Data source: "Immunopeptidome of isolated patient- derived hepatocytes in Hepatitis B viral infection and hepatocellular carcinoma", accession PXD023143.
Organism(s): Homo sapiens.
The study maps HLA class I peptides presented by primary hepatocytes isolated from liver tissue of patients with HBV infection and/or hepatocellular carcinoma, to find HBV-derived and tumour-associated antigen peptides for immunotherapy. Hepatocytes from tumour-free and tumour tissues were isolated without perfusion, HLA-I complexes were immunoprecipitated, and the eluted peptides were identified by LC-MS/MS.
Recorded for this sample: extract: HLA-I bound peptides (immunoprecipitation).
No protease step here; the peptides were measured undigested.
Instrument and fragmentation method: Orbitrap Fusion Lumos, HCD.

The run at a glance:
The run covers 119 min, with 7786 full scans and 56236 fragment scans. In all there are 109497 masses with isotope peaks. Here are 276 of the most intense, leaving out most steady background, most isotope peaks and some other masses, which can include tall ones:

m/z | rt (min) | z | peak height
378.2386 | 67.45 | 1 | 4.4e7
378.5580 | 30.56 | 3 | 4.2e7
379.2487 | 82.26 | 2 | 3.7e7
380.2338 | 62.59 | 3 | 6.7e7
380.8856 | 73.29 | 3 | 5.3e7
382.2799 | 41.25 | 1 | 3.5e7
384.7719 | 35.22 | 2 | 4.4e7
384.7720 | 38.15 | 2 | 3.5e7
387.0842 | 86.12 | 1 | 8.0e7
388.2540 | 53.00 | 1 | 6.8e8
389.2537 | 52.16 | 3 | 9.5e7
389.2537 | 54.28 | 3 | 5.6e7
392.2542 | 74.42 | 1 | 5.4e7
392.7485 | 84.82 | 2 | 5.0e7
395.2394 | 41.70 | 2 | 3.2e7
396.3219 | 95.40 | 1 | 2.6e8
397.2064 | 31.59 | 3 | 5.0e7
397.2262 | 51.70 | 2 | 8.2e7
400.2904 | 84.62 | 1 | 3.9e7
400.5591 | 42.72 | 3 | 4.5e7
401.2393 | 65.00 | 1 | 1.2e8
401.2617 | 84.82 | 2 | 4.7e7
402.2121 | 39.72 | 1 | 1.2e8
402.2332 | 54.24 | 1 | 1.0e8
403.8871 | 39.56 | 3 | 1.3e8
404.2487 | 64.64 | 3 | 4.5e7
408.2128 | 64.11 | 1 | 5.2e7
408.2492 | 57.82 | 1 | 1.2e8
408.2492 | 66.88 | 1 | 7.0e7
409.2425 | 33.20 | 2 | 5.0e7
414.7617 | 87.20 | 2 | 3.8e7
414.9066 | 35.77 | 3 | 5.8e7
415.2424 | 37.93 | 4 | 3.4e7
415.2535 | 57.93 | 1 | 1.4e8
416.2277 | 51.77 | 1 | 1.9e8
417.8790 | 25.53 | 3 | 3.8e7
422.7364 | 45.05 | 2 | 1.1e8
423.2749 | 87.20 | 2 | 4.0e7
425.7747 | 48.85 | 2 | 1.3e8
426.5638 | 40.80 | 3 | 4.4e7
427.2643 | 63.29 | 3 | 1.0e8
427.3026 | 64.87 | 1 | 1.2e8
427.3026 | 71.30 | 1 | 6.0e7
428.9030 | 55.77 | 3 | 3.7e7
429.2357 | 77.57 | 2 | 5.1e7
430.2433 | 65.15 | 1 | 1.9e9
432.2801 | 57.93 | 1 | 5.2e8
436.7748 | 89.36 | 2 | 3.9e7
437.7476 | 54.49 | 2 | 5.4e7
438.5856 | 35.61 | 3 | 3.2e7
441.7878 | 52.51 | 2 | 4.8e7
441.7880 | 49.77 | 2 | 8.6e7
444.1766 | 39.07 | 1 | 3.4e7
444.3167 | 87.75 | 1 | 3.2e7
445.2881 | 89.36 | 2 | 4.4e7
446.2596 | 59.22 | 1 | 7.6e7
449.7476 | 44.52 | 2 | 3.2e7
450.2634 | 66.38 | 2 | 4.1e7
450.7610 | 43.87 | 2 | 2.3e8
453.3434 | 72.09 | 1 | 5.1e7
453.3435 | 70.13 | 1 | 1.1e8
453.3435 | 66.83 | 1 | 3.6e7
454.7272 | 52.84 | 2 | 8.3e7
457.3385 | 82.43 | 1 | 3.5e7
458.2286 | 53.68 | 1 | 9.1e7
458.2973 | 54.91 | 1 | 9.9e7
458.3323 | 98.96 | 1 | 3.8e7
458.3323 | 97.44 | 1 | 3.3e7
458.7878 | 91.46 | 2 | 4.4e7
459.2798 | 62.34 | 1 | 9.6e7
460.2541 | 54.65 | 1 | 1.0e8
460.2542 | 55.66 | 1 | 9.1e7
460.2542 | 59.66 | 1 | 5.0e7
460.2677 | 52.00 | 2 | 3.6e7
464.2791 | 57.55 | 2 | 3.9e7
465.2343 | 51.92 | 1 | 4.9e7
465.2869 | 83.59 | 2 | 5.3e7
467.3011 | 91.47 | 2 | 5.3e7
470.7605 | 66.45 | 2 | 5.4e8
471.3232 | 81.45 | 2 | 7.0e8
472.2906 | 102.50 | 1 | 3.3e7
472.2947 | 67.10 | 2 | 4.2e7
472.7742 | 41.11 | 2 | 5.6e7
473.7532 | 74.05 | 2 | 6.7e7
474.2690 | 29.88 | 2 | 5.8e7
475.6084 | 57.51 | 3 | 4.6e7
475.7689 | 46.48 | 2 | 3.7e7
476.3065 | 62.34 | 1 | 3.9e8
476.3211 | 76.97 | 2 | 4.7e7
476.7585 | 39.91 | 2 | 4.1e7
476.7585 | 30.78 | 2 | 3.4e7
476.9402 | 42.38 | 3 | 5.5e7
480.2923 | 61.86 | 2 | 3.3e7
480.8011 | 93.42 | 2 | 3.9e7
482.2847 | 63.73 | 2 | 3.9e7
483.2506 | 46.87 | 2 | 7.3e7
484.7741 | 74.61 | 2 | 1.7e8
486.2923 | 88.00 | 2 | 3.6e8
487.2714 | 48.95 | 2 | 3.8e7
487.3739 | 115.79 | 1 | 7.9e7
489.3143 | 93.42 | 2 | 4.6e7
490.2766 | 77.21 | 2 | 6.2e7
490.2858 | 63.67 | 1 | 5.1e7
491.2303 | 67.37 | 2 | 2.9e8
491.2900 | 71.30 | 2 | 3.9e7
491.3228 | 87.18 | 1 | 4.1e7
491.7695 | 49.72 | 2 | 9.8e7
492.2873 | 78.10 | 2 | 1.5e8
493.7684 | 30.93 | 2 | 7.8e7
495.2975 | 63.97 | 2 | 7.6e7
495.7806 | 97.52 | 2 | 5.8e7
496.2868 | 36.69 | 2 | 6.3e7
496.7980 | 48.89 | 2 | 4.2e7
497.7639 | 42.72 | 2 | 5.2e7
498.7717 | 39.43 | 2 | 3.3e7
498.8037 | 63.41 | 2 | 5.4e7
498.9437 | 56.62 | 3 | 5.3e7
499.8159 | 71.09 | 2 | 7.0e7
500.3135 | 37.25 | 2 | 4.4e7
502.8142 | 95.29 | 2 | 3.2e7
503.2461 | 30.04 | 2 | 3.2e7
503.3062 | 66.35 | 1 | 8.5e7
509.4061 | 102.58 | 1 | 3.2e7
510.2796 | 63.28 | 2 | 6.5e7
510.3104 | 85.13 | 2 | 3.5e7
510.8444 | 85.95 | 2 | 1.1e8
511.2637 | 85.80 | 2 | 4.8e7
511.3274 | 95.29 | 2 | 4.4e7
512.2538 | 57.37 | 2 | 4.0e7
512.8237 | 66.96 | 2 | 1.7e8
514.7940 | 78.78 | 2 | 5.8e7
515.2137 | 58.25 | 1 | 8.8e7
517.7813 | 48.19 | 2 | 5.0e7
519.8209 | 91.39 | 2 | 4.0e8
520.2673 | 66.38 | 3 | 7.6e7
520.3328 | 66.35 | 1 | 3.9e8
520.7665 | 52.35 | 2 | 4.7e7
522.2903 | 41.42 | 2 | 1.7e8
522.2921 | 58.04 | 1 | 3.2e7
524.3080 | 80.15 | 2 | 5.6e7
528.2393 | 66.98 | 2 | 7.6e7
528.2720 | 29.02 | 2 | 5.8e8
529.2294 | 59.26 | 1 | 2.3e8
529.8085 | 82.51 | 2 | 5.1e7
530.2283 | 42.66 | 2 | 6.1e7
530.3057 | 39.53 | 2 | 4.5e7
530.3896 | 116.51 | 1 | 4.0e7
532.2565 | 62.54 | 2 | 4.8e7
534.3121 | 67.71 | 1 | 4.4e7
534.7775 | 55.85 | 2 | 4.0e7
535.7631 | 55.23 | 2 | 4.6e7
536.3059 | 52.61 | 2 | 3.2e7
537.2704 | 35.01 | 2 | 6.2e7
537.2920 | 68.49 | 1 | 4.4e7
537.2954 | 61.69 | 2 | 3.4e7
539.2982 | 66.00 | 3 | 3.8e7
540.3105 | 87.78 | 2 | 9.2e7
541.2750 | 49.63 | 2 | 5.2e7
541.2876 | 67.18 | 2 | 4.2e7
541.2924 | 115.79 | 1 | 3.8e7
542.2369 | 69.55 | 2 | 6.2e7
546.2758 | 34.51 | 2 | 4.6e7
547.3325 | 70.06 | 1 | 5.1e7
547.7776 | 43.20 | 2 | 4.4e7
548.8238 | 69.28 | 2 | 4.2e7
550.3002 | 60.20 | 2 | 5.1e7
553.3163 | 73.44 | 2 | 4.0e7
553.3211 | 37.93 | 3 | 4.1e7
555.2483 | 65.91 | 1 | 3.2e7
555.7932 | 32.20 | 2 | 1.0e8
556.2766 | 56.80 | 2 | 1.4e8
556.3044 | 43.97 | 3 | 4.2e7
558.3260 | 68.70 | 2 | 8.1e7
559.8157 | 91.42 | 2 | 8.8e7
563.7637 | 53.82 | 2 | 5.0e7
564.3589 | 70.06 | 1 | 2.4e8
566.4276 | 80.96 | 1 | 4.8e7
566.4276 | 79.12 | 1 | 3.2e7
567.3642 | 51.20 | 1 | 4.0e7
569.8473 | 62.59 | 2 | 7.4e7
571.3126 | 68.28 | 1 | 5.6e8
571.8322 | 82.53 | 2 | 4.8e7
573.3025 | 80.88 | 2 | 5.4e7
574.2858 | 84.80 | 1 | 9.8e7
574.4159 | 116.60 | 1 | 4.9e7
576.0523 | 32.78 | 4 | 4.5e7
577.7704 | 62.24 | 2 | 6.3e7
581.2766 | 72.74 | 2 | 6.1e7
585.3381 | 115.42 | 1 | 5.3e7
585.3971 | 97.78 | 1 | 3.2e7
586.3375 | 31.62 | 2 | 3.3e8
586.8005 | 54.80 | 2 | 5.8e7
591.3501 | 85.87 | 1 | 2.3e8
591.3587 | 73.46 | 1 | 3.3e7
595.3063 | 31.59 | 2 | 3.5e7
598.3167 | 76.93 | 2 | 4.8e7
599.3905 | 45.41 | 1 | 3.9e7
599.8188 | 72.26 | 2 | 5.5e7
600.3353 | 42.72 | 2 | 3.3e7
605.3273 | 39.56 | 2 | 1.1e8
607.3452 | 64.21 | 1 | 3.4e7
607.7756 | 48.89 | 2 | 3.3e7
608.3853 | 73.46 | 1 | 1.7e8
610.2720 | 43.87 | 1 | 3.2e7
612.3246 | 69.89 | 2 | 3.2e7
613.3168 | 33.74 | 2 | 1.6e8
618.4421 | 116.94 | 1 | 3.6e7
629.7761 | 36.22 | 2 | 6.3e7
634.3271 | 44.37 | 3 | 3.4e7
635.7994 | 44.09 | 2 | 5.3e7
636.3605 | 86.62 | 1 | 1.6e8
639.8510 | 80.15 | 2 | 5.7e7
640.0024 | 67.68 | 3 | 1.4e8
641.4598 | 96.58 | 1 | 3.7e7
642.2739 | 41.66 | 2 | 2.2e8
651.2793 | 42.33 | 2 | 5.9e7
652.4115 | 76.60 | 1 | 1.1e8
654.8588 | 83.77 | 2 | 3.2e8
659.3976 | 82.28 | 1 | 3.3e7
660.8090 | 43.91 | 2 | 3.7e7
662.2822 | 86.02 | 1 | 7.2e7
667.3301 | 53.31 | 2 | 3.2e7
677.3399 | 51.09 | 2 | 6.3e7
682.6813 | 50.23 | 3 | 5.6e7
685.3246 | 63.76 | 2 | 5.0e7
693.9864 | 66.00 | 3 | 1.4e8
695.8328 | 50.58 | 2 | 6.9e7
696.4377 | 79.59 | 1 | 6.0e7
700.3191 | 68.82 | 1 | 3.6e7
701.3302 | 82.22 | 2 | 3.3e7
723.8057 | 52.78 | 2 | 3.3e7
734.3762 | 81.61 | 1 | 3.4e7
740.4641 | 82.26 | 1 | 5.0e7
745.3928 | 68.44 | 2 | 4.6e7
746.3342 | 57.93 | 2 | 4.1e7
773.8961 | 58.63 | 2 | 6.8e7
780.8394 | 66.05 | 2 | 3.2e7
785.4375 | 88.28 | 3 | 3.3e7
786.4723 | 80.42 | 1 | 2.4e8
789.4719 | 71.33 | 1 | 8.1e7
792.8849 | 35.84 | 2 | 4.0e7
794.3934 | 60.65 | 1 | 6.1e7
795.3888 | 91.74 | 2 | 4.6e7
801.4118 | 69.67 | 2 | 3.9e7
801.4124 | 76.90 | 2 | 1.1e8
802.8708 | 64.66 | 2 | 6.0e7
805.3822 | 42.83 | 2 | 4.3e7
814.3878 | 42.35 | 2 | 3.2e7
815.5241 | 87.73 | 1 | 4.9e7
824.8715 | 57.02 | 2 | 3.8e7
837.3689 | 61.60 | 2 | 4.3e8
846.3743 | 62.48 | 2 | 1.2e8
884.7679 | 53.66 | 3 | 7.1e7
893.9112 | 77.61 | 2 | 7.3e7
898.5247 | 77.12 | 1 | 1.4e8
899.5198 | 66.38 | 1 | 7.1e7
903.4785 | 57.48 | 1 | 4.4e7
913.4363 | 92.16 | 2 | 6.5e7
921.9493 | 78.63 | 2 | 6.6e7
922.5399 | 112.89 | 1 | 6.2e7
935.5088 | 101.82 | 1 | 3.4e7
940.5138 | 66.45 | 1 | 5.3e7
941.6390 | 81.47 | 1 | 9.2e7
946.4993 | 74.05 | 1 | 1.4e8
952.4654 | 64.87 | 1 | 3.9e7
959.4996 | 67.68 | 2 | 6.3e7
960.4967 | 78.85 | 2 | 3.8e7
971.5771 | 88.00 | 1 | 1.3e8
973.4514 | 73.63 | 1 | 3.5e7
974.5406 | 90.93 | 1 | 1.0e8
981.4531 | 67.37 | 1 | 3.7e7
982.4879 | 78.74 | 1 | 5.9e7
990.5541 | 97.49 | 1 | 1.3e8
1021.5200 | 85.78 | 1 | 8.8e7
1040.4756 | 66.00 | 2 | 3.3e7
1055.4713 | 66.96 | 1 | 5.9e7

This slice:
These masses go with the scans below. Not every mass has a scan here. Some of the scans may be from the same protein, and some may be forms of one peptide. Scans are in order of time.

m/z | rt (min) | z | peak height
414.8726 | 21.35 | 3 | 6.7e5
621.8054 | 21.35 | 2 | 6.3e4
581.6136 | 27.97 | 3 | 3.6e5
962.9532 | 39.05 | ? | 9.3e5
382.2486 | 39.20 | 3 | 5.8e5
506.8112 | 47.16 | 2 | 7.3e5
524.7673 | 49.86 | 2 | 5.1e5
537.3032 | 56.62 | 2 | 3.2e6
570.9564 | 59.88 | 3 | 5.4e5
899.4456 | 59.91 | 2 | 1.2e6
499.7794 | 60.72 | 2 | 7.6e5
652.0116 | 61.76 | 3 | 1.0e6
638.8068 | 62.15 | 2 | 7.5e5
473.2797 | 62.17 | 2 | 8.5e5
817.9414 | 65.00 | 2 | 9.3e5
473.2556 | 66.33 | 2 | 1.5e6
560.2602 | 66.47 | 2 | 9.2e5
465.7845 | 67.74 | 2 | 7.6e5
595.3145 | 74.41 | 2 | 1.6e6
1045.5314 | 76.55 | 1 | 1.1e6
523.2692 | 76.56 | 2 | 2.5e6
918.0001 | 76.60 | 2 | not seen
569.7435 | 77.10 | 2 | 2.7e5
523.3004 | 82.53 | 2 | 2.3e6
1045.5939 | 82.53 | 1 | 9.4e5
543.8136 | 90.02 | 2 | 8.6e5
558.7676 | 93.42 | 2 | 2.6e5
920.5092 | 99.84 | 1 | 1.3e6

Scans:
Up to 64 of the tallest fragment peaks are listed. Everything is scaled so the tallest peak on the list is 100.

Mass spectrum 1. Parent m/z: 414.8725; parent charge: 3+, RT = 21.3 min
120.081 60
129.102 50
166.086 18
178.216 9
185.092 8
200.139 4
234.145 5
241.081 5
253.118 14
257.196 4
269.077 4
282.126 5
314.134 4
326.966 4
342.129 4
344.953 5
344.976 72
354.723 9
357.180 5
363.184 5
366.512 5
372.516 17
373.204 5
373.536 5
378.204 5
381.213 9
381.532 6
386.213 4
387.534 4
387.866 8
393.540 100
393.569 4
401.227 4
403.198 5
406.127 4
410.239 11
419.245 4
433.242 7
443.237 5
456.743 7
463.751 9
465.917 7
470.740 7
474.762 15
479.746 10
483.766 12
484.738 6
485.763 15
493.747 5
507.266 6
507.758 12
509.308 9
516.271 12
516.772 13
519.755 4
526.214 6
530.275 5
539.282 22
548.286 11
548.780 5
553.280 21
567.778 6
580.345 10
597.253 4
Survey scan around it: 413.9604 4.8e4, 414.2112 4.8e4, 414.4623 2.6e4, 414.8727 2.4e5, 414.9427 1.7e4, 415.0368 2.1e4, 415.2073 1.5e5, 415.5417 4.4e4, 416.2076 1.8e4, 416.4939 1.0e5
What it could be:
1) M(+15.99)EEEKAKKSF (99%)
Source protein: Uncharacterized protein C11orf96 (C11orf96, Q7Z7L8)
Peaks accounted for:
m/z 393.540: prec-CH4SO+++
m/z 120.081: immonium F
m/z 539.282: y9-H2O++
m/z 166.086: y1
m/z 474.762: y8-H2O++
m/z 253.118: y2
m/z 483.766: y8++
m/z 548.286: y9++
m/z 410.239: y7-H2O++
m/z 580.345: y5
m/z 381.213: y3
m/z 509.308: y4
m/z 354.723: y6++
m/z 406.127: b3
m/z 419.245: y7++
m/z 342.129: b3-CH4SO

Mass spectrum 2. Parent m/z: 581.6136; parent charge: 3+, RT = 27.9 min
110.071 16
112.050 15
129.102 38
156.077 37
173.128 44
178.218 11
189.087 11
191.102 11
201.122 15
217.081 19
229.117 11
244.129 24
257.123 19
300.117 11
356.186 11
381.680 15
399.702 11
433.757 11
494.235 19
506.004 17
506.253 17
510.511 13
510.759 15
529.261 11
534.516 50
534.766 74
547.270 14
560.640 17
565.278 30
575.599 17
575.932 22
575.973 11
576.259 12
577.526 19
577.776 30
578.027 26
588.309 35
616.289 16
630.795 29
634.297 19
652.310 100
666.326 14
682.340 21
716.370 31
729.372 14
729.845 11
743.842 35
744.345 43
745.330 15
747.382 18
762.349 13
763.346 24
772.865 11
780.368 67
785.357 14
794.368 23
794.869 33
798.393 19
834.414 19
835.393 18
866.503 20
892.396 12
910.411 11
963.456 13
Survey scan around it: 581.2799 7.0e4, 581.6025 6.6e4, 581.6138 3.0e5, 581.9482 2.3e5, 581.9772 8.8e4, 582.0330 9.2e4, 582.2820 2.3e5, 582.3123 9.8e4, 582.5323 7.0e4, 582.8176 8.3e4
What it could be: no confident match

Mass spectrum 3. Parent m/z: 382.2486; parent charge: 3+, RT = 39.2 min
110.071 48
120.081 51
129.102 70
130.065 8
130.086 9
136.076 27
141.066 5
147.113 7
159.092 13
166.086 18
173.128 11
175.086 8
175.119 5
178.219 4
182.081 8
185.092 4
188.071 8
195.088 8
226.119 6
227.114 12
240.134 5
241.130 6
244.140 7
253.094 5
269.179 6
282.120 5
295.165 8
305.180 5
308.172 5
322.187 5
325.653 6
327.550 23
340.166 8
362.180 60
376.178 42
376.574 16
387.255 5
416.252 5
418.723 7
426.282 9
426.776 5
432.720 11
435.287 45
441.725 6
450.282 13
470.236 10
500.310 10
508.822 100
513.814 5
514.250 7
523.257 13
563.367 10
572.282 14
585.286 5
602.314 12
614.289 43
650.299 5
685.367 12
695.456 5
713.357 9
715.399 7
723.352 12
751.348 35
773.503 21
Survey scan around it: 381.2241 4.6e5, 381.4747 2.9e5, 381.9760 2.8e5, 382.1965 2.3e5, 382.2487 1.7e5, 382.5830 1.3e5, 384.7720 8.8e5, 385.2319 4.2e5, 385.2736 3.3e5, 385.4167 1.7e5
What it could be:
1) KSRPIIKRF (99%)
Source protein: E3 ubiquitin-protein ligase HECW2 (HECW2, Q9P2P5) (or a close relative)
Peaks accounted for:
m/z 508.822: y8++
m/z 120.081: immonium F
m/z 773.503: y6
m/z 166.086: y1
m/z 376.574: prec-NH3+++
m/z 450.282: y3
m/z 563.367: y4
m/z 500.310: y8-NH3++
m/z 695.456: b6
m/z 322.187: y2
m/z 387.255: y6++

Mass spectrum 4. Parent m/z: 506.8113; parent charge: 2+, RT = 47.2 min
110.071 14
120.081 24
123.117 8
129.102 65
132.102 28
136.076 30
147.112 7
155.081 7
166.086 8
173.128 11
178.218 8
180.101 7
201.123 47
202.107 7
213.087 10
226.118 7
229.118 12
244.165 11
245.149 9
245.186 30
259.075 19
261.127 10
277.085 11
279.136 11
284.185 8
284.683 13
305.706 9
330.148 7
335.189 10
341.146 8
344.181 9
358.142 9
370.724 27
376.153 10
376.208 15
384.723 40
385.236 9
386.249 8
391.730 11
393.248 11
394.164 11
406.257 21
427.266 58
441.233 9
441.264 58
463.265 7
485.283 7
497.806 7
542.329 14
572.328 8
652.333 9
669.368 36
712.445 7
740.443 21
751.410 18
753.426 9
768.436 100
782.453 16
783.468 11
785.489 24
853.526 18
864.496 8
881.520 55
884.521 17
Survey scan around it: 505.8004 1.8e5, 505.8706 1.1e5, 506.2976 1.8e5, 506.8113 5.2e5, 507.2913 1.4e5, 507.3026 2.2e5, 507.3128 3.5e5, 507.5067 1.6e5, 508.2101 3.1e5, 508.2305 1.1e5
What it could be:
1) KTRPGEVLI (99%)
Source protein: BBSome complex member BBS5 (BBS5, Q8N3I7)
Peaks accounted for:
m/z 768.436: b7
m/z 441.264: b8++
m/z 881.520: b8
m/z 384.723: b7++
m/z 669.368: b6
m/z 245.186: y2
m/z 132.102: y1
m/z 740.443: a7
m/z 853.526: a8
m/z 751.410: b7-NH3
m/z 884.521: y8
m/z 376.208: b7-NH3++
m/z 783.468: y7
m/z 335.189: b6++
m/z 864.496: b8-NH3
m/z 386.249: b3
m/z 497.806: prec-H2O++

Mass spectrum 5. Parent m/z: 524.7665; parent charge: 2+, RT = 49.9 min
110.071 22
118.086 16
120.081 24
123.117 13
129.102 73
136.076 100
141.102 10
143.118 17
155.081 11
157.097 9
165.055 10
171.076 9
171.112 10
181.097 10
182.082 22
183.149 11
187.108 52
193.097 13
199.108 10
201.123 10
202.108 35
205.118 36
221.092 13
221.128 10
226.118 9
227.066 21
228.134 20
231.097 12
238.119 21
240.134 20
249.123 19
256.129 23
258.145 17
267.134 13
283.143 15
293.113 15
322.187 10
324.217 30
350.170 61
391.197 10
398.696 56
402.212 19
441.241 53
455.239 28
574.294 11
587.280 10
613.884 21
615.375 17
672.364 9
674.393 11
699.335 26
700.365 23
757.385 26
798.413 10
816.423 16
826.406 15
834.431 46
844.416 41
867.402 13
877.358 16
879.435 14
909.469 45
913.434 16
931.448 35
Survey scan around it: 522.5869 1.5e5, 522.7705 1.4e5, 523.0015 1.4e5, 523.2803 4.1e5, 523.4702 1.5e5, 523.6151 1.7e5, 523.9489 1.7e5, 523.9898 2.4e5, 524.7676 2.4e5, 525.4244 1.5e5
What it could be:
1) DVSRELGSSV (99%)
Source protein: Heat shock protein 75 kDa, mitochondrial (TRAP1, Q12931)
Peaks accounted for:
m/z 187.108: a2
m/z 834.431: y8
m/z 844.416: b8
m/z 205.118: y2
m/z 931.448: b9
m/z 757.385: b7
m/z 700.365: b6
m/z 240.134: internal LGS-H2O
m/z 258.145: internal LGS
m/z 913.434: b9-H2O
m/z 816.423: y8-H2O
m/z 118.086: y1
m/z 826.406: b8-H2O
m/z 587.280: b5
m/z 672.364: a6

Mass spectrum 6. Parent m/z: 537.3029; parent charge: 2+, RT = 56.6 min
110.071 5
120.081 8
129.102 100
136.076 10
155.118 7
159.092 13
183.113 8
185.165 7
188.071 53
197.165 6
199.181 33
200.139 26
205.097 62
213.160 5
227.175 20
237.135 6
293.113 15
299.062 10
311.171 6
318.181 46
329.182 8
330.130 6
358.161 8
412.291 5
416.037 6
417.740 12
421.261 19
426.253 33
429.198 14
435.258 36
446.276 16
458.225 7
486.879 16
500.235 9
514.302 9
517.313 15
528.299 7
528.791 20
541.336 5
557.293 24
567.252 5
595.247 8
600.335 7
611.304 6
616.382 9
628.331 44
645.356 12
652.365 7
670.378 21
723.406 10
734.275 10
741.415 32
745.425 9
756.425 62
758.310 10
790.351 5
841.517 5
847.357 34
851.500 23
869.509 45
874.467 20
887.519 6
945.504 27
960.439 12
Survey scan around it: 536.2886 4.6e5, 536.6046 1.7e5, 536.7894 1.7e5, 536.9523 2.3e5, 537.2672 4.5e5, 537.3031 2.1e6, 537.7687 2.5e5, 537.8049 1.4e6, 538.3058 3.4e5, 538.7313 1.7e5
What it could be:
1) KAEEVAKLW (99%)
Source protein: ETS domain-containing protein Elk-3 (ELK3, P41970)
Peaks accounted for:
m/z 756.425: b7
m/z 205.097: y1
m/z 318.181: y2
m/z 869.509: b8
m/z 628.331: b6
m/z 435.258: b8++
m/z 426.253: b8-H2O++
m/z 945.504: y8
m/z 200.139: b2
m/z 557.293: b5
m/z 851.500: b8-H2O
m/z 528.791: prec-NH3++
m/z 874.467: y7
m/z 446.276: y3
m/z 517.313: y4
m/z 429.198: internal AEEV
m/z 159.092: immonium W
m/z 616.382: y5
m/z 745.425: y6
m/z 183.113: b2-NH3
m/z 329.182: b3
m/z 358.161: internal EEV
m/z 600.335: a6
m/z 528.299: prec-H2O++
m/z 458.225: b4
m/z 330.130: internal AEE
m/z 611.304: b6-NH3
m/z 311.171: b3-H2O
m/z 412.291: internal VAKL
m/z 841.517: a8

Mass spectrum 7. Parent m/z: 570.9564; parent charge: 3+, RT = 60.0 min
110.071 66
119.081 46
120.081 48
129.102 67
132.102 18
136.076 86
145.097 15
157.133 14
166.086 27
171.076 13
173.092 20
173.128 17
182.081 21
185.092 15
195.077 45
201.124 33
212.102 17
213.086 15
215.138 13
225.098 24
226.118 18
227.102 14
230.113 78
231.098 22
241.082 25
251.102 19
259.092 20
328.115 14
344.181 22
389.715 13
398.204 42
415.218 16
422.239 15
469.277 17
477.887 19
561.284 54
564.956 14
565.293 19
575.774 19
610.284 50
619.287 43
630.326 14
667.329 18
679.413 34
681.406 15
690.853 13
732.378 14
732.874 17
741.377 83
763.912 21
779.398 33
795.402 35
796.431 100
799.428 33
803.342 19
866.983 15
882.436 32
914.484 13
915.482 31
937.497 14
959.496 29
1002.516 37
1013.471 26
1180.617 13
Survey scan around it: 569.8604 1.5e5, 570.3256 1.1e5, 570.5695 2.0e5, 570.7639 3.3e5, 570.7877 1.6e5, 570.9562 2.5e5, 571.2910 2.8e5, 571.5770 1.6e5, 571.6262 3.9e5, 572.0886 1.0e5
What it could be:
1) TQTAEDKEEPLHSII (99%)
Source protein: Heat shock protein 75 kDa, mitochondrial (TRAP1, Q12931)
Peaks accounted for:
m/z 741.377: y13++
m/z 230.113: b2
m/z 110.071: immonium H
m/z 679.413: y6
m/z 565.293: prec-H2O+++ iso1
m/z 132.102: y1
m/z 212.102: b2-H2O
m/z 732.874: y13-H2O++ iso1
m/z 469.277: y4
m/z 213.086: b2-NH3
m/z 732.378: y13-H2O++
m/z 564.956: prec-H2O+++
m/z 937.497: y8
m/z 690.853: y12++
m/z 1180.617: y10

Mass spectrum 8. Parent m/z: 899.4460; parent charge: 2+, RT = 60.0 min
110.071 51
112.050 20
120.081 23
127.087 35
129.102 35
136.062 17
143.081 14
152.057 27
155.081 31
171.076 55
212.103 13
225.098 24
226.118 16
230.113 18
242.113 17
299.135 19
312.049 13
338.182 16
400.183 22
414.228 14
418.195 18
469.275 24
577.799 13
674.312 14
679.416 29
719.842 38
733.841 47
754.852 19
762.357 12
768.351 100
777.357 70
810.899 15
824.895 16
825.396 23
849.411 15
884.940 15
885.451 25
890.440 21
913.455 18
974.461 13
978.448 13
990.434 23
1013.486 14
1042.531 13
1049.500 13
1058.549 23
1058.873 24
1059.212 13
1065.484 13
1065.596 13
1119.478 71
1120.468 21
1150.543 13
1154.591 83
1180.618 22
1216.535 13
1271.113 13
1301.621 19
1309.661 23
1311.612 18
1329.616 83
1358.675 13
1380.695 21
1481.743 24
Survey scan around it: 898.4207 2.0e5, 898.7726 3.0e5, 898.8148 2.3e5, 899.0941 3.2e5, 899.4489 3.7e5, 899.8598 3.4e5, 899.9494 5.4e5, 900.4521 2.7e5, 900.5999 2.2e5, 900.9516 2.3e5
Compared with scan 7, this peptide measures about 87.03 Da heavier. Shared peaks include scan 7's y4, y6 and y10.
What it could be:
1) STQTAEDKEEPLHSII (99%)
Source protein: Heat shock protein 75 kDa, mitochondrial (TRAP1, Q12931)
Peaks accounted for:
m/z 768.351: b14-H2O++
m/z 1329.616: b12
m/z 1119.478: b10
m/z 777.357: b14++
m/z 171.076: b2-H2O
m/z 110.071: immonium H
m/z 733.841: b13++
m/z 679.416: y6
m/z 1481.743: y13
m/z 225.098: internal HS
m/z 469.275: y4
m/z 825.396: b15-NH3++
m/z 990.434: b9
m/z 1309.661: y11
m/z 400.183: b4-H2O
m/z 1180.618: y10
m/z 1380.695: y12
m/z 890.440: prec-H2O++
m/z 1301.621: a12
m/z 299.135: b3-H2O
m/z 230.113: internal TQ
m/z 1311.612: b12-H2O
m/z 418.195: b4
m/z 338.182: internal LHS
m/z 824.895: b15-H2O++
m/z 1065.596: y9
m/z 1216.535: b11
m/z 212.103: internal TQ-H2O

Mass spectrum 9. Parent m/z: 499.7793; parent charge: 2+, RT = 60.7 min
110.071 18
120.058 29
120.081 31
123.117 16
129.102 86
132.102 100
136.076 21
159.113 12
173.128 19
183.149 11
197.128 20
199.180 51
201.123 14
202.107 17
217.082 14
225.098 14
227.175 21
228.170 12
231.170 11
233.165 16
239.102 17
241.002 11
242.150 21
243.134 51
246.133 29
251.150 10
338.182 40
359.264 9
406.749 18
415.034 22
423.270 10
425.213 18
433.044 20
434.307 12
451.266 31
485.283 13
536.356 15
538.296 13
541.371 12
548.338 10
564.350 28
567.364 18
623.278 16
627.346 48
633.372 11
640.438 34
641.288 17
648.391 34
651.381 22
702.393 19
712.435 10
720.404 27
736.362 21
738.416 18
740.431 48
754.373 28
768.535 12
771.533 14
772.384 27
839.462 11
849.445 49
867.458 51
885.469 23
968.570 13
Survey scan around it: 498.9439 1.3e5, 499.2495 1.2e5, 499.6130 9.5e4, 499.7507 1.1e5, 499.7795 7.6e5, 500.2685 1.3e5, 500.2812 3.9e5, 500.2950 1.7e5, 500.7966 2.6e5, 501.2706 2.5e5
What it could be:
1) ILSHLSSEL (99%)
Source protein: Serine/arginine repetitive matrix protein 2 (SRRM2, Q9UQ35)
Peaks accounted for:
m/z 132.102: y1
m/z 243.134: y2-H2O
m/z 199.180: a2
m/z 867.458: b8
m/z 849.445: b8-H2O
m/z 338.182: internal LSH
m/z 451.266: b4
m/z 754.373: y7-H2O
m/z 564.350: b5
m/z 720.404: b7-H2O
m/z 772.384: y7
m/z 885.469: y8
m/z 651.381: b6
m/z 227.175: b2
m/z 110.071: immonium H
m/z 738.416: b7
m/z 425.213: internal SHLS
m/z 536.356: a5
m/z 633.372: b6-H2O
m/z 839.462: a8
m/z 423.270: a4

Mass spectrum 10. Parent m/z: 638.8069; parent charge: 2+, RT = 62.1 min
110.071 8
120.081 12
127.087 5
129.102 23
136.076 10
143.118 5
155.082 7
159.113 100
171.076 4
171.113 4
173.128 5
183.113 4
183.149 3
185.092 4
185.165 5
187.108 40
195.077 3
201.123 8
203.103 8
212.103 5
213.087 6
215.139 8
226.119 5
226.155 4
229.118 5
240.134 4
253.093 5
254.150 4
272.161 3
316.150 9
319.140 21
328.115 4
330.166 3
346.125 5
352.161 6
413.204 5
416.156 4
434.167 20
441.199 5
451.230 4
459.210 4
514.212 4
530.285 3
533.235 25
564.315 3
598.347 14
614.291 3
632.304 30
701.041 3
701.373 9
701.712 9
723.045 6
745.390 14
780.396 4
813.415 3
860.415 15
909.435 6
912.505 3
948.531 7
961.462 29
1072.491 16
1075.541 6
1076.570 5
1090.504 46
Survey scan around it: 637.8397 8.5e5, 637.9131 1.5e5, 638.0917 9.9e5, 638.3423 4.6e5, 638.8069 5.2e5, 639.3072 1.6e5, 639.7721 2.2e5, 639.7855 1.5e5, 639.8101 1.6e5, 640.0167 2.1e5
What it could be:
1) SVETDIVVDHY (99%)
Source protein: Heat shock protein 75 kDa, mitochondrial (TRAP1, Q12931)
Peaks accounted for:
m/z 159.113: a2
m/z 1090.504: y9
m/z 187.108: b2
m/z 632.304: y5
m/z 961.462: y8
m/z 533.235: y4
m/z 319.140: y2
m/z 434.167: y3
m/z 1072.491: y9-H2O
m/z 860.415: y7
m/z 745.390: y6
m/z 136.076: immonium Y
m/z 316.150: b3
m/z 110.071: immonium H
m/z 201.123: internal VE-CO
m/z 352.161: internal VDH
m/z 253.093: internal DH
m/z 229.118: internal VE
m/z 346.125: internal ETD
m/z 416.156: y3-H2O
m/z 459.210: internal ETDI
m/z 328.115: internal ETD-H2O
m/z 451.230: internal VVDH
m/z 514.212: b5-H2O
m/z 330.166: internal VET
m/z 614.291: y5-H2O

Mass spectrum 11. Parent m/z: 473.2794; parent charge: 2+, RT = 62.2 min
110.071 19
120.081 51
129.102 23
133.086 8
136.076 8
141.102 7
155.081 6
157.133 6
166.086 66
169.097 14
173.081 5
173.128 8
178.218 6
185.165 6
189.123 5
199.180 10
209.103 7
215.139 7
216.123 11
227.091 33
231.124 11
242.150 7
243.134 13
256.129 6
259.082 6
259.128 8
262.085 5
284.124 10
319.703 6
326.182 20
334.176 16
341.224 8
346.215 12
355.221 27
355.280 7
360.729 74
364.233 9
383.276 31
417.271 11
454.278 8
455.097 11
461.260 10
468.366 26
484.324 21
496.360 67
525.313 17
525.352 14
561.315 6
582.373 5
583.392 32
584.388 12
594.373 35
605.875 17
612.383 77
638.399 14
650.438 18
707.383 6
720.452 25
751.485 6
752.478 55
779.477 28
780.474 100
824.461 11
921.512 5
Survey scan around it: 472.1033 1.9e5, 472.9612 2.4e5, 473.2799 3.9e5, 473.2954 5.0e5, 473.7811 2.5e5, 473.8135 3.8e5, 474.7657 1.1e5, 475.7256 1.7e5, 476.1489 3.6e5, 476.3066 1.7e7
What it could be:
1) LARALSPAF (99%)
Source protein: Nicastrin (NCSTN, Q92542)
Peaks accounted for:
m/z 780.474: b8
m/z 612.383: b6
m/z 166.086: y1
m/z 752.478: a8
m/z 120.081: immonium F
m/z 594.373: b6-H2O
m/z 355.221: b7++
m/z 334.176: y3
m/z 525.352: b5
m/z 584.388: a6
m/z 346.215: b7-H2O++
m/z 256.129: internal SPA
m/z 157.133: a2

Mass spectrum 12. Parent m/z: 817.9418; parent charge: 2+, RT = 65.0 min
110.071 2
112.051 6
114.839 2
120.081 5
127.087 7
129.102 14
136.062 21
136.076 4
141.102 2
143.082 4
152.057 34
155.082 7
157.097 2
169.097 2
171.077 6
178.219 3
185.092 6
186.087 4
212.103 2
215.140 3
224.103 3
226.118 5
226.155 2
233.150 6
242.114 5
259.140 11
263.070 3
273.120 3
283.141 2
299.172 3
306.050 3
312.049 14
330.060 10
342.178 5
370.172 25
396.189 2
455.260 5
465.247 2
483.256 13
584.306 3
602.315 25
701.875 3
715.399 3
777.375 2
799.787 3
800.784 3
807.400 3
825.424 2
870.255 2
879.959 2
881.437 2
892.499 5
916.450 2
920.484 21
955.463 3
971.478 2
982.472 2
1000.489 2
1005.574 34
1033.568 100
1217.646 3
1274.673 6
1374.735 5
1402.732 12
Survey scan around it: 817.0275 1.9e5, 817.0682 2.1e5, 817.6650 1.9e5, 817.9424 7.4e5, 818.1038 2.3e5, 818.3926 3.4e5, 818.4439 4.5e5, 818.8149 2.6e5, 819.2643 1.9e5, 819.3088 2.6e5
What it could be:
1) LLRYESSALPSGQLT (90%)
Source protein: Heat shock protein 75 kDa, mitochondrial (TRAP1, Q12931)
Peaks accounted for:
m/z 1033.568: b9
m/z 1005.574: a9
m/z 370.172: internal PSGQ
m/z 602.315: y6
m/z 920.484: b8
m/z 483.256: internal PSGQL
m/z 1402.732: b13
m/z 1274.673: b12
m/z 233.150: y2
m/z 242.114: internal PSG
m/z 1374.735: a13
m/z 136.076: immonium Y
m/z 1217.646: b11
m/z 715.399: y7
m/z 215.140: y2-H2O
m/z 273.120: internal SGQ
m/z 584.306: y6-H2O
m/z 299.172: internal GQL
m/z 701.875: b13++
m/z 224.103: internal PSG-H2O

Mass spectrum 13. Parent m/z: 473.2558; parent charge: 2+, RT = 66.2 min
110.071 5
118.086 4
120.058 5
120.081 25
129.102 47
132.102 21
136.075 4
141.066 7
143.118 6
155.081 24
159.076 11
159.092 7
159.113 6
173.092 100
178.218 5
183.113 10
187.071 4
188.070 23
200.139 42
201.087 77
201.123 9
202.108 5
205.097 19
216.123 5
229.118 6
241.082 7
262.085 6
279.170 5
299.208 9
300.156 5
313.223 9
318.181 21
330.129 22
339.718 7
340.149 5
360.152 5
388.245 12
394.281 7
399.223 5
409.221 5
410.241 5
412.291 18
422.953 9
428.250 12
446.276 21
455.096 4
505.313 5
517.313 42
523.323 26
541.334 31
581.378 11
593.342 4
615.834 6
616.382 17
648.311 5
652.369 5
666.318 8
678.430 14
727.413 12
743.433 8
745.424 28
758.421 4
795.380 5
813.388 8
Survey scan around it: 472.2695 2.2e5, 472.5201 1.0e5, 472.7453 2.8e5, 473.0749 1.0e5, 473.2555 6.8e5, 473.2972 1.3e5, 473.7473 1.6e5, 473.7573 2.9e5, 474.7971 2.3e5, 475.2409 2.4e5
Compared with scan 6, the neutral mass is about 128.09 Da lighter. The peaks in common include that scan's y1, y2, y3, y4, y5 and y6. Shifted by that mass: that scan's b3 to 201.087 (b2 here), b4 to 330.129 (b3 here).
What it could be:
1) AEEVAKLW (99%)
Source protein: ETS domain-containing protein Elk-3 (ELK3, P41970)
Peaks accounted for:
m/z 173.092: a2
m/z 201.087: b2
m/z 200.139: internal AK
m/z 517.313: y4
m/z 745.424: y6
m/z 330.129: b3
m/z 318.181: y2
m/z 446.276: y3
m/z 205.097: y1
m/z 412.291: internal VAKL
m/z 616.382: y5
m/z 727.413: y6-H2O
m/z 428.250: internal EVAK
m/z 201.123: internal EV-CO
m/z 299.208: internal VAK
m/z 313.223: internal AKL
m/z 159.092: immonium W
m/z 229.118: internal EV
m/z 300.156: internal EVA

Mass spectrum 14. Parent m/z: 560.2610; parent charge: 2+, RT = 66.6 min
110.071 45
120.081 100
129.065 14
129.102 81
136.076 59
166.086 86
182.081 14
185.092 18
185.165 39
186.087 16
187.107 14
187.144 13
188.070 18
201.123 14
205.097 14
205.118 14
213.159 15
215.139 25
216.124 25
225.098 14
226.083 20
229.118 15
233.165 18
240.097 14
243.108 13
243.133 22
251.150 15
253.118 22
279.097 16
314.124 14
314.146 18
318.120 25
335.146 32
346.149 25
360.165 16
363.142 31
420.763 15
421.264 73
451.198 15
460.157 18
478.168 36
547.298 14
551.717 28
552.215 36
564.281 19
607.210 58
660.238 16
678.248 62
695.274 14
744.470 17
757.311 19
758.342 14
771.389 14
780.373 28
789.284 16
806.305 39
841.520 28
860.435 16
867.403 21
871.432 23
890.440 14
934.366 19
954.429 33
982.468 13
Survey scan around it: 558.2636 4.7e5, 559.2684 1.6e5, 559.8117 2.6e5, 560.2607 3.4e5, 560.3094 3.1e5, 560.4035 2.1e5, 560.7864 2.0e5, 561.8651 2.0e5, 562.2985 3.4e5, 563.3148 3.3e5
What it could be:
1) M(+15.99)TIRFDSSF (99%)
Source protein: Zinc finger protein 22 (ZNF22, P17026)
Peaks accounted for:
m/z 120.081: immonium F
m/z 166.086: y1
m/z 954.429: b8
m/z 780.373: b6
m/z 871.432: y7
m/z 253.118: y2
m/z 867.403: b7
m/z 185.092: b2-CH4SO
m/z 758.342: y6
m/z 890.440: b8-CH4SO

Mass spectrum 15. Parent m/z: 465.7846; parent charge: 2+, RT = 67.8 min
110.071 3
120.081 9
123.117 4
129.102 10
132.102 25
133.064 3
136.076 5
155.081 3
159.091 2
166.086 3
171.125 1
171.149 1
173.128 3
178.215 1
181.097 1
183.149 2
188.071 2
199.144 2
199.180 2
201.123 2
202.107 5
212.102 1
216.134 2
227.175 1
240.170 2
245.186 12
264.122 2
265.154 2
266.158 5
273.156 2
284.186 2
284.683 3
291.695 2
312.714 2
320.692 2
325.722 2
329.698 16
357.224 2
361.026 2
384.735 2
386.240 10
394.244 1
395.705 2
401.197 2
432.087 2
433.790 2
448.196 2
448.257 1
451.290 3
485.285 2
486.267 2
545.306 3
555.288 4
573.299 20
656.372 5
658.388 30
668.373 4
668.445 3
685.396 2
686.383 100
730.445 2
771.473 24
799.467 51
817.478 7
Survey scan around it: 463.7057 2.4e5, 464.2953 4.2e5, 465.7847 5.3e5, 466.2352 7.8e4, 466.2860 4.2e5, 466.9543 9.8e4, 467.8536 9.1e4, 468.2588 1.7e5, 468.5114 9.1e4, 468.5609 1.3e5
What it could be:
1) ISRESLLL (95%)
Source protein: ETS domain-containing protein Elk-3 (ELK3, P41970)
Peaks accounted for:
m/z 686.383: b6
m/z 799.467: b7
m/z 658.388: a6
m/z 132.102: y1
m/z 771.473: a7
m/z 573.299: b5
m/z 245.186: y2
m/z 817.478: y7
m/z 555.288: b5-H2O
m/z 668.373: b6-H2O
m/z 545.306: a5
m/z 173.128: a2
m/z 201.123: b2
m/z 357.224: b3
m/z 486.267: b4
m/z 730.445: y6
m/z 227.175: y2-H2O

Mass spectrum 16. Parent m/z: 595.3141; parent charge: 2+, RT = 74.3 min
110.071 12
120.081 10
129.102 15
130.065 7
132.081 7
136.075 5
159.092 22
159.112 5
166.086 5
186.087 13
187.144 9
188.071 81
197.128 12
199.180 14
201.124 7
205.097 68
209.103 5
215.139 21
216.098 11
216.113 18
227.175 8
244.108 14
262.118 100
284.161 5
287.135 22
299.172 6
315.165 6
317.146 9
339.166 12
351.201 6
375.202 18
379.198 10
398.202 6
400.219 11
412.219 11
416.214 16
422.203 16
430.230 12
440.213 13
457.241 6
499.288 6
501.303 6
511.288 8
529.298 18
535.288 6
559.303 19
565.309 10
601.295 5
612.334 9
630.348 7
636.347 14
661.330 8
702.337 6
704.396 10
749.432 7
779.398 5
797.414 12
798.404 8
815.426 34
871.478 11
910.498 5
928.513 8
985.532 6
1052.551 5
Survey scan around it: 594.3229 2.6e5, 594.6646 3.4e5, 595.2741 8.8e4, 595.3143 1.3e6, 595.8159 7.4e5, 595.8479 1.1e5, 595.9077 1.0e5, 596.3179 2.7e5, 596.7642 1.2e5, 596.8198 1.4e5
What it could be:
1) ITSQVTGQIGW (99%)
Source protein: AP-2 complex subunit mu (AP2M1, Q96CW1)
Peaks accounted for:
m/z 262.118: y2
m/z 205.097: y1
m/z 815.426: b8
m/z 159.092: immonium W
m/z 287.135: internal TGQ
m/z 215.139: b2
m/z 529.298: b5
m/z 375.202: y3
m/z 416.214: internal TSQV
m/z 244.108: y2-H2O
m/z 186.087: internal GQ
m/z 797.414: b8-H2O
m/z 430.230: b4
m/z 197.128: b2-H2O
m/z 216.098: internal SQ
m/z 412.219: b4-H2O
m/z 400.219: internal TGQI
m/z 187.144: a2
m/z 317.146: internal TSQ
m/z 612.334: b6-H2O
m/z 928.513: b9
m/z 511.288: b5-H2O
m/z 661.330: y6
m/z 798.404: b8-NH3
m/z 630.348: b6
m/z 201.124: internal VT
m/z 985.532: b10
m/z 315.165: internal SQV
m/z 501.303: a5
m/z 299.172: internal GQI
m/z 284.161: b3-H2O
m/z 910.498: b9-H2O

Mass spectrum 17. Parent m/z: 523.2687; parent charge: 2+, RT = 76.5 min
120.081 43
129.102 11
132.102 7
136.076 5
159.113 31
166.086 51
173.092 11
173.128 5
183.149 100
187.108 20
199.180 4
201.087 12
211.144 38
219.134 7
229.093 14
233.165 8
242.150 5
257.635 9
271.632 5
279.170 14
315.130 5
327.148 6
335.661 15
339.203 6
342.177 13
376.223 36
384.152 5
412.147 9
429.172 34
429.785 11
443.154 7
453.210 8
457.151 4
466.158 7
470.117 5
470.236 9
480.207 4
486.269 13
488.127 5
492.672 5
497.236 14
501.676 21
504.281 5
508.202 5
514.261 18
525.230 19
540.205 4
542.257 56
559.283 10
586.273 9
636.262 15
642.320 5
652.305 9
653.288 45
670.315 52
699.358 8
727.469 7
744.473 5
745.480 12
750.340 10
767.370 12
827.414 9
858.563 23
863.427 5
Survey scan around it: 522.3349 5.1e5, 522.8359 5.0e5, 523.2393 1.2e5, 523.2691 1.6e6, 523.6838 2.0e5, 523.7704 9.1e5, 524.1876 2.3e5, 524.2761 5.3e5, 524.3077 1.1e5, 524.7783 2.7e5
What it could be:
1) AENNIQPIF (99%)
Source protein: Integrin beta-2 (ITGB2, P05107)
Peaks accounted for:
m/z 183.149: internal PI-CO
m/z 542.257: b5
m/z 670.315: b6
m/z 166.086: y1
m/z 653.288: b6-NH3
m/z 120.081: immonium F
m/z 211.144: internal PI
m/z 376.223: y3
m/z 429.172: b4
m/z 525.230: b5-NH3
m/z 514.261: prec-H2O++
m/z 279.170: y2
m/z 229.093: internal NN
m/z 342.177: internal NNI
m/z 486.269: y4-H2O
m/z 201.087: b2
m/z 767.370: b7
m/z 173.092: a2
m/z 750.340: b7-NH3
m/z 470.236: internal NNIQ
m/z 652.305: b6-H2O
m/z 412.147: b4-NH3
m/z 339.203: internal IQP
m/z 504.281: y4
m/z 242.150: internal IQ
m/z 863.427: b8-NH3
m/z 642.320: a6
m/z 315.130: b3

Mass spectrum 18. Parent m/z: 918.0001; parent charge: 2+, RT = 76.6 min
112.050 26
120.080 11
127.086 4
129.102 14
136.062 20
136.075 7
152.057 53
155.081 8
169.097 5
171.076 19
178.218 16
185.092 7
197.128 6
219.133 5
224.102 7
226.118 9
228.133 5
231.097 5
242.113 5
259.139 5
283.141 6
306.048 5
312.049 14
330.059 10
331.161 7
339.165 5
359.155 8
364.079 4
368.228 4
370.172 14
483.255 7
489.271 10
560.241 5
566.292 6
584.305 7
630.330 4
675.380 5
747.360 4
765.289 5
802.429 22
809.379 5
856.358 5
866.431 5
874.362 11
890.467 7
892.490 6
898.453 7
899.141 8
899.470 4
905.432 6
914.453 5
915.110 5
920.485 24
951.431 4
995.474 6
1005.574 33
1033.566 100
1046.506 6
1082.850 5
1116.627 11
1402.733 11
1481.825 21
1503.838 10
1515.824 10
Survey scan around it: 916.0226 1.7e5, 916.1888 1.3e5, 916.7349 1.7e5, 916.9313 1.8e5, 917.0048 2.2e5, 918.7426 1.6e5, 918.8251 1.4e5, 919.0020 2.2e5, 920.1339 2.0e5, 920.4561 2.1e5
Against scan 12, this peptide measures about 200.12 Da heavier. Recurring here: that scan's b8, b9 and b13. Shifted by that mass: scan 12's y6 to 802.429 (y8 here).
What it could be:
1) LLRYESSALPSGQLTSL (90%)
Source protein: Heat shock protein 75 kDa, mitochondrial (TRAP1, Q12931)
Peaks accounted for:
m/z 1033.566: b9
m/z 1005.574: a9
m/z 920.485: b8
m/z 802.429: y8
m/z 370.172: internal PSGQ
m/z 1402.733: b13
m/z 1515.824: b14
m/z 483.255: internal PSGQL
m/z 136.075: immonium Y
m/z 584.305: internal PSGQLT
m/z 224.102: internal PSG-H2O
m/z 892.490: a8
m/z 242.113: internal PSG
m/z 219.133: y2
m/z 675.380: b5

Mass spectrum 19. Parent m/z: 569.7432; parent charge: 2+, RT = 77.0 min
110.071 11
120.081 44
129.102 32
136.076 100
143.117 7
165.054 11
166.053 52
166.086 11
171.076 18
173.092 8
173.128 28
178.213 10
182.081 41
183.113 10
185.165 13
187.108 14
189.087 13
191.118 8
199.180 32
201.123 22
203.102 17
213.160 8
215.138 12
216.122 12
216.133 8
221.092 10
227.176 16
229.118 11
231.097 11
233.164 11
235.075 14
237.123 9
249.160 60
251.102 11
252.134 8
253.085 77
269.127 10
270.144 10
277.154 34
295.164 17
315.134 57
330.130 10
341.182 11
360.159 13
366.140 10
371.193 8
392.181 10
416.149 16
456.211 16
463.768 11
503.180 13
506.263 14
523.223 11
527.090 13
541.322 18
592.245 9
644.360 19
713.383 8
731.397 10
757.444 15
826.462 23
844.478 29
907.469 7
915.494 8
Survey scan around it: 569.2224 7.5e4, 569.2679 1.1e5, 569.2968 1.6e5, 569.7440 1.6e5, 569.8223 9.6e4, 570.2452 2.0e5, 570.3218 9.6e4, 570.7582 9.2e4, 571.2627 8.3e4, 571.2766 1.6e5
What it could be:
1) YLMDLSYSM(+15.99) (99%)
Source protein: Integrin beta-2 (ITGB2, P05107) (or a close relative)
Peaks accounted for:
m/z 136.076: immonium Y
m/z 253.085: y2
m/z 249.160: a2
m/z 166.053: y1
m/z 277.154: b2
m/z 416.149: y3
m/z 235.075: y2-H2O
m/z 503.180: y4
m/z 360.159: internal LMD
m/z 189.087: y2-CH4SO
m/z 523.223: b4

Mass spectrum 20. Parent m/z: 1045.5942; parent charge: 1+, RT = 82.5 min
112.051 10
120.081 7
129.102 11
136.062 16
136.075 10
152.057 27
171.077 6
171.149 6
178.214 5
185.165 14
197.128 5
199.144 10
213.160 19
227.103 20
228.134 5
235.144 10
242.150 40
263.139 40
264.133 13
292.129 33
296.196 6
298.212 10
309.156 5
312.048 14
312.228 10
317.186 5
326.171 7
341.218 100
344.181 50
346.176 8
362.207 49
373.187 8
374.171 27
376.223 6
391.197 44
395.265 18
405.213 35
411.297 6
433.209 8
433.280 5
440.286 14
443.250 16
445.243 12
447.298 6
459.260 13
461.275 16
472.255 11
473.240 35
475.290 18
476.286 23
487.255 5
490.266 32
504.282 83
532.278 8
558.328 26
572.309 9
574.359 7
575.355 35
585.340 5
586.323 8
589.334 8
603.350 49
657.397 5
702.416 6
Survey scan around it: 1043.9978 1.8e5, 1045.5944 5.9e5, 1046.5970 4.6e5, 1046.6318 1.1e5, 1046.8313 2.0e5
What it could be:
1) VLQYVVPEV (99%)
Source protein: Eukaryotic translation initiation factor 3 subunit A (EIF3A, Q14152)
Peaks accounted for:
m/z 341.218: b3
m/z 504.282: b4
m/z 344.181: y3
m/z 603.350: b5
m/z 362.207: internal YVV
m/z 391.197: internal QYV
m/z 575.355: a5
m/z 405.213: internal LQY
m/z 490.266: internal QYVV
m/z 476.286: a4
m/z 213.160: b2
m/z 443.250: y4
m/z 185.165: a2
m/z 459.260: internal YVVP
m/z 136.075: immonium Y
m/z 586.323: b5-NH3
m/z 326.171: y3-H2O
m/z 296.196: internal VVP
m/z 702.416: b6
m/z 487.255: b4-NH3
m/z 585.340: b5-H2O

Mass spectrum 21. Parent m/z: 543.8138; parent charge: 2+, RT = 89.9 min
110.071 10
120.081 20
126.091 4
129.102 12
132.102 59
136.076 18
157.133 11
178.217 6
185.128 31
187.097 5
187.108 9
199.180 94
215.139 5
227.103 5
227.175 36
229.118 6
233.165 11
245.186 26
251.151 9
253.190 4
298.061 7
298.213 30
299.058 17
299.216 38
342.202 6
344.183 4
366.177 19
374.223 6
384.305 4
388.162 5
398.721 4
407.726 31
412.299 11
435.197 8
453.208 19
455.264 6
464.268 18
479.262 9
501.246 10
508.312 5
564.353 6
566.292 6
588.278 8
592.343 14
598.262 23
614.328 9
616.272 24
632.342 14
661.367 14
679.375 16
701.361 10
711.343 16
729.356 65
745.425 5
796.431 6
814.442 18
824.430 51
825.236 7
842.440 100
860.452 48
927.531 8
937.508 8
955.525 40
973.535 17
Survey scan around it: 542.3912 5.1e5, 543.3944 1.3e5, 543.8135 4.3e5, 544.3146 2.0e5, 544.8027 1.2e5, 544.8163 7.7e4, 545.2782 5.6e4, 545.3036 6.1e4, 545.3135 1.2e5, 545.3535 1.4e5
What it could be:
1) LLDLHSYLL (99%)
Source protein: E3 ubiquitin-protein ligase MARCHF6 (MARCHF6, O60337)
Peaks accounted for:
m/z 842.440: b7
m/z 199.180: a2
m/z 132.102: y1
m/z 824.430: b7-H2O
m/z 860.452: y7
m/z 955.525: b8
m/z 227.175: b2
m/z 245.186: y2
m/z 453.208: internal DLHS
m/z 366.177: internal DLH
m/z 814.442: a7
m/z 136.076: immonium Y
m/z 973.535: y8
m/z 679.375: b6
m/z 661.367: b6-H2O
m/z 592.343: b5
m/z 632.342: y5
m/z 110.071: immonium H
m/z 501.246: internal LHSY
m/z 479.262: internal LDLH
m/z 614.328: y5-H2O
m/z 251.151: internal LH
m/z 927.531: a8
m/z 937.508: b8-H2O
m/z 229.118: internal LD
m/z 564.353: a5
m/z 342.202: b3
m/z 745.425: y6
m/z 388.162: internal HSY

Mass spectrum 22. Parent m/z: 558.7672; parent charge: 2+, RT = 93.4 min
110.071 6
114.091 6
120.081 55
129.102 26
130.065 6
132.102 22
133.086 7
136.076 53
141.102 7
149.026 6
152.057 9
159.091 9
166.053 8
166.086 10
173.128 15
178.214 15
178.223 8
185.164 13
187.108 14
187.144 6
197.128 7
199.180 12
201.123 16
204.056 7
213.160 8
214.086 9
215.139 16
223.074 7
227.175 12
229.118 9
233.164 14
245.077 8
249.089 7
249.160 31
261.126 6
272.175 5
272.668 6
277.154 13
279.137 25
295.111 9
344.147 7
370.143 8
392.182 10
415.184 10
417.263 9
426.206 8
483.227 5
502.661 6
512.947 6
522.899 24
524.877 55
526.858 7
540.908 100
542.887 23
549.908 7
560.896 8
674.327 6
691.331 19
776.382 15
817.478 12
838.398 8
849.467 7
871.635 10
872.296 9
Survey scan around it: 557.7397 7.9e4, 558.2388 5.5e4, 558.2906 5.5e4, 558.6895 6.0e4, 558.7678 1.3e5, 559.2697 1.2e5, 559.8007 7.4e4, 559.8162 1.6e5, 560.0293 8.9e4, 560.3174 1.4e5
What it could be:
1) YLDEVAFM(+15.99)L (85%)
2) something unlisted (15%)
Source protein: Atypical chemokine receptor 2 (ACKR2, O00590)
Peaks accounted for:
m/z 120.081: immonium F
m/z 136.076: immonium Y
m/z 249.160: a2
m/z 279.137: y2
m/z 132.102: y1
m/z 691.331: b6
m/z 215.139: y2-CH4SO
m/z 776.382: y7-CH4SO
m/z 277.154: b2
m/z 415.184: internal DEVA
m/z 392.182: b3
m/z 838.398: b7
m/z 426.206: y3
m/z 344.147: internal DEV
m/z 261.126: y2-H2O
m/z 114.091: y1-H2O

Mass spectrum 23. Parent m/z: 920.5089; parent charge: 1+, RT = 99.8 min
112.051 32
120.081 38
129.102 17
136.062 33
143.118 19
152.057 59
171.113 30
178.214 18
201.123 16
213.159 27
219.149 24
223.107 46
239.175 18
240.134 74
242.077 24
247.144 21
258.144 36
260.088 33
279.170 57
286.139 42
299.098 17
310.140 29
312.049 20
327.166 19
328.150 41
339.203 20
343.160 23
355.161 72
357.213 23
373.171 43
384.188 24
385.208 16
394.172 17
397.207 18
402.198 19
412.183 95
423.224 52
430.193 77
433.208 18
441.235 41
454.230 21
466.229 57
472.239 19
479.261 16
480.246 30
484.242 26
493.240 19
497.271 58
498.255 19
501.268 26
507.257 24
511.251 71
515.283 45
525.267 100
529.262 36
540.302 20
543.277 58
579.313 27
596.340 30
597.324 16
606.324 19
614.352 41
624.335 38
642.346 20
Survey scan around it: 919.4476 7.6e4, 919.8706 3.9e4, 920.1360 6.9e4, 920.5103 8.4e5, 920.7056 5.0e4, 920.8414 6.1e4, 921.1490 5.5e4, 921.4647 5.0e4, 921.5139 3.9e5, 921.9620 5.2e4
What it could be:
1) GLDGSLVFL (99%)
Source protein: E3 ubiquitin-protein ligase MARCHF6 (MARCHF6, O60337)
Peaks accounted for:
m/z 525.267: b6-H2O
m/z 412.183: b5-H2O
m/z 430.193: b5
m/z 543.277: b6
m/z 279.170: y2
m/z 515.283: a6
m/z 373.171: internal LDGS
m/z 286.139: b3
m/z 614.352: a7
m/z 120.081: immonium F
m/z 624.335: b7-H2O
m/z 258.144: a3
m/z 260.088: internal DGS
m/z 171.113: b2
m/z 242.077: internal DGS-H2O
m/z 343.160: b4
m/z 357.213: internal GSLV
m/z 642.346: b7
m/z 402.198: a5
m/z 143.118: a2

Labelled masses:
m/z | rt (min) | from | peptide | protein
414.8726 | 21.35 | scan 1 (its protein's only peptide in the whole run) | M(+15.99)EEEKAKKSF | C11orf96 (rests on one peptide)
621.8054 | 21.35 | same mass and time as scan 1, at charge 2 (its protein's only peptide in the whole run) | M(+15.99)EEEKAKKSF | C11orf96 (rests on one peptide)
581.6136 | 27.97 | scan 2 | unlabelled | -
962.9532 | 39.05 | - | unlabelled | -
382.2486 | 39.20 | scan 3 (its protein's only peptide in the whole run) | KSRPIIKRF | HECW2 (or a close relative) (rests on one peptide)
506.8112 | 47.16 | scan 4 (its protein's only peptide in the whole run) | KTRPGEVLI | BBS5 (rests on one peptide)
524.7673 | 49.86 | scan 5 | DVSRELGSSV | TRAP1
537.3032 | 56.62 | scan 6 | KAEEVAKLW | ELK3
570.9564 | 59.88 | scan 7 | TQTAEDKEEPLHSII | TRAP1
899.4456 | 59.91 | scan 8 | STQTAEDKEEPLHSII | TRAP1
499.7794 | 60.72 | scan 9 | ILSHLSSEL | SRRM2
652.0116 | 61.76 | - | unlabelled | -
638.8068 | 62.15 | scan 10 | SVETDIVVDHY | TRAP1
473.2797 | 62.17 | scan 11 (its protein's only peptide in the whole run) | LARALSPAF | NCSTN (rests on one peptide)
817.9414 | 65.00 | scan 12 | LLRYESSALPSGQLT | TRAP1
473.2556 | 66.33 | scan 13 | AEEVAKLW | ELK3
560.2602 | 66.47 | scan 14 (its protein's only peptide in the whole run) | M(+15.99)TIRFDSSF | ZNF22 (rests on one peptide)
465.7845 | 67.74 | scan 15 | ISRESLLL | ELK3
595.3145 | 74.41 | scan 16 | ITSQVTGQIGW | AP2M1
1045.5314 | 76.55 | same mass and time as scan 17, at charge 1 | AENNIQPIF | ITGB2
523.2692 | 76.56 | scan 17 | AENNIQPIF | ITGB2
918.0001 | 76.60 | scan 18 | LLRYESSALPSGQLTSL | TRAP1
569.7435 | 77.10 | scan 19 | YLMDLSYSM(+15.99) | ITGB2 (or a close relative)
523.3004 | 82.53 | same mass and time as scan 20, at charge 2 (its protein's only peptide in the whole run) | VLQYVVPEV | EIF3A (rests on one peptide)
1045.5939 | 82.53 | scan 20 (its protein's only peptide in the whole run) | VLQYVVPEV | EIF3A (rests on one peptide)
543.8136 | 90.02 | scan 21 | LLDLHSYLL | MARCHF6
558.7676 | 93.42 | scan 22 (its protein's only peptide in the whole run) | YLDEVAFM(+15.99)L | ACKR2 (rests on one peptide)
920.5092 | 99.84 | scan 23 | GLDGSLVFL | MARCHF6

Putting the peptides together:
- Scans 5, 7, 8, 10, 12 and 18: 6 peptides of Heat shock protein 75 kDa, mitochondrial (TRAP1, Q12931). These scans cover residues 60-75, 354-363, 467-483 and 549-559 of its 704 residues.
- Scans 6, 13 and 15: 3 peptides of ETS domain-containing protein Elk-3 (ELK3, P41970). These scans cover residues 37-45 and 100-107 of its 407 residues.
- Scans 17 and 19: 2 peptides of Integrin beta-2 (ITGB2, P05107). These scans cover residues 131-139 and 312-320 of its 769 residues. 1 of the peptides could also come from a close relative.
- Scans 21 and 23: 2 peptides of E3 ubiquitin-protein ligase MARCHF6 (MARCHF6, O60337). These scans cover residues 279-287 and 563-571 of its 910 residues.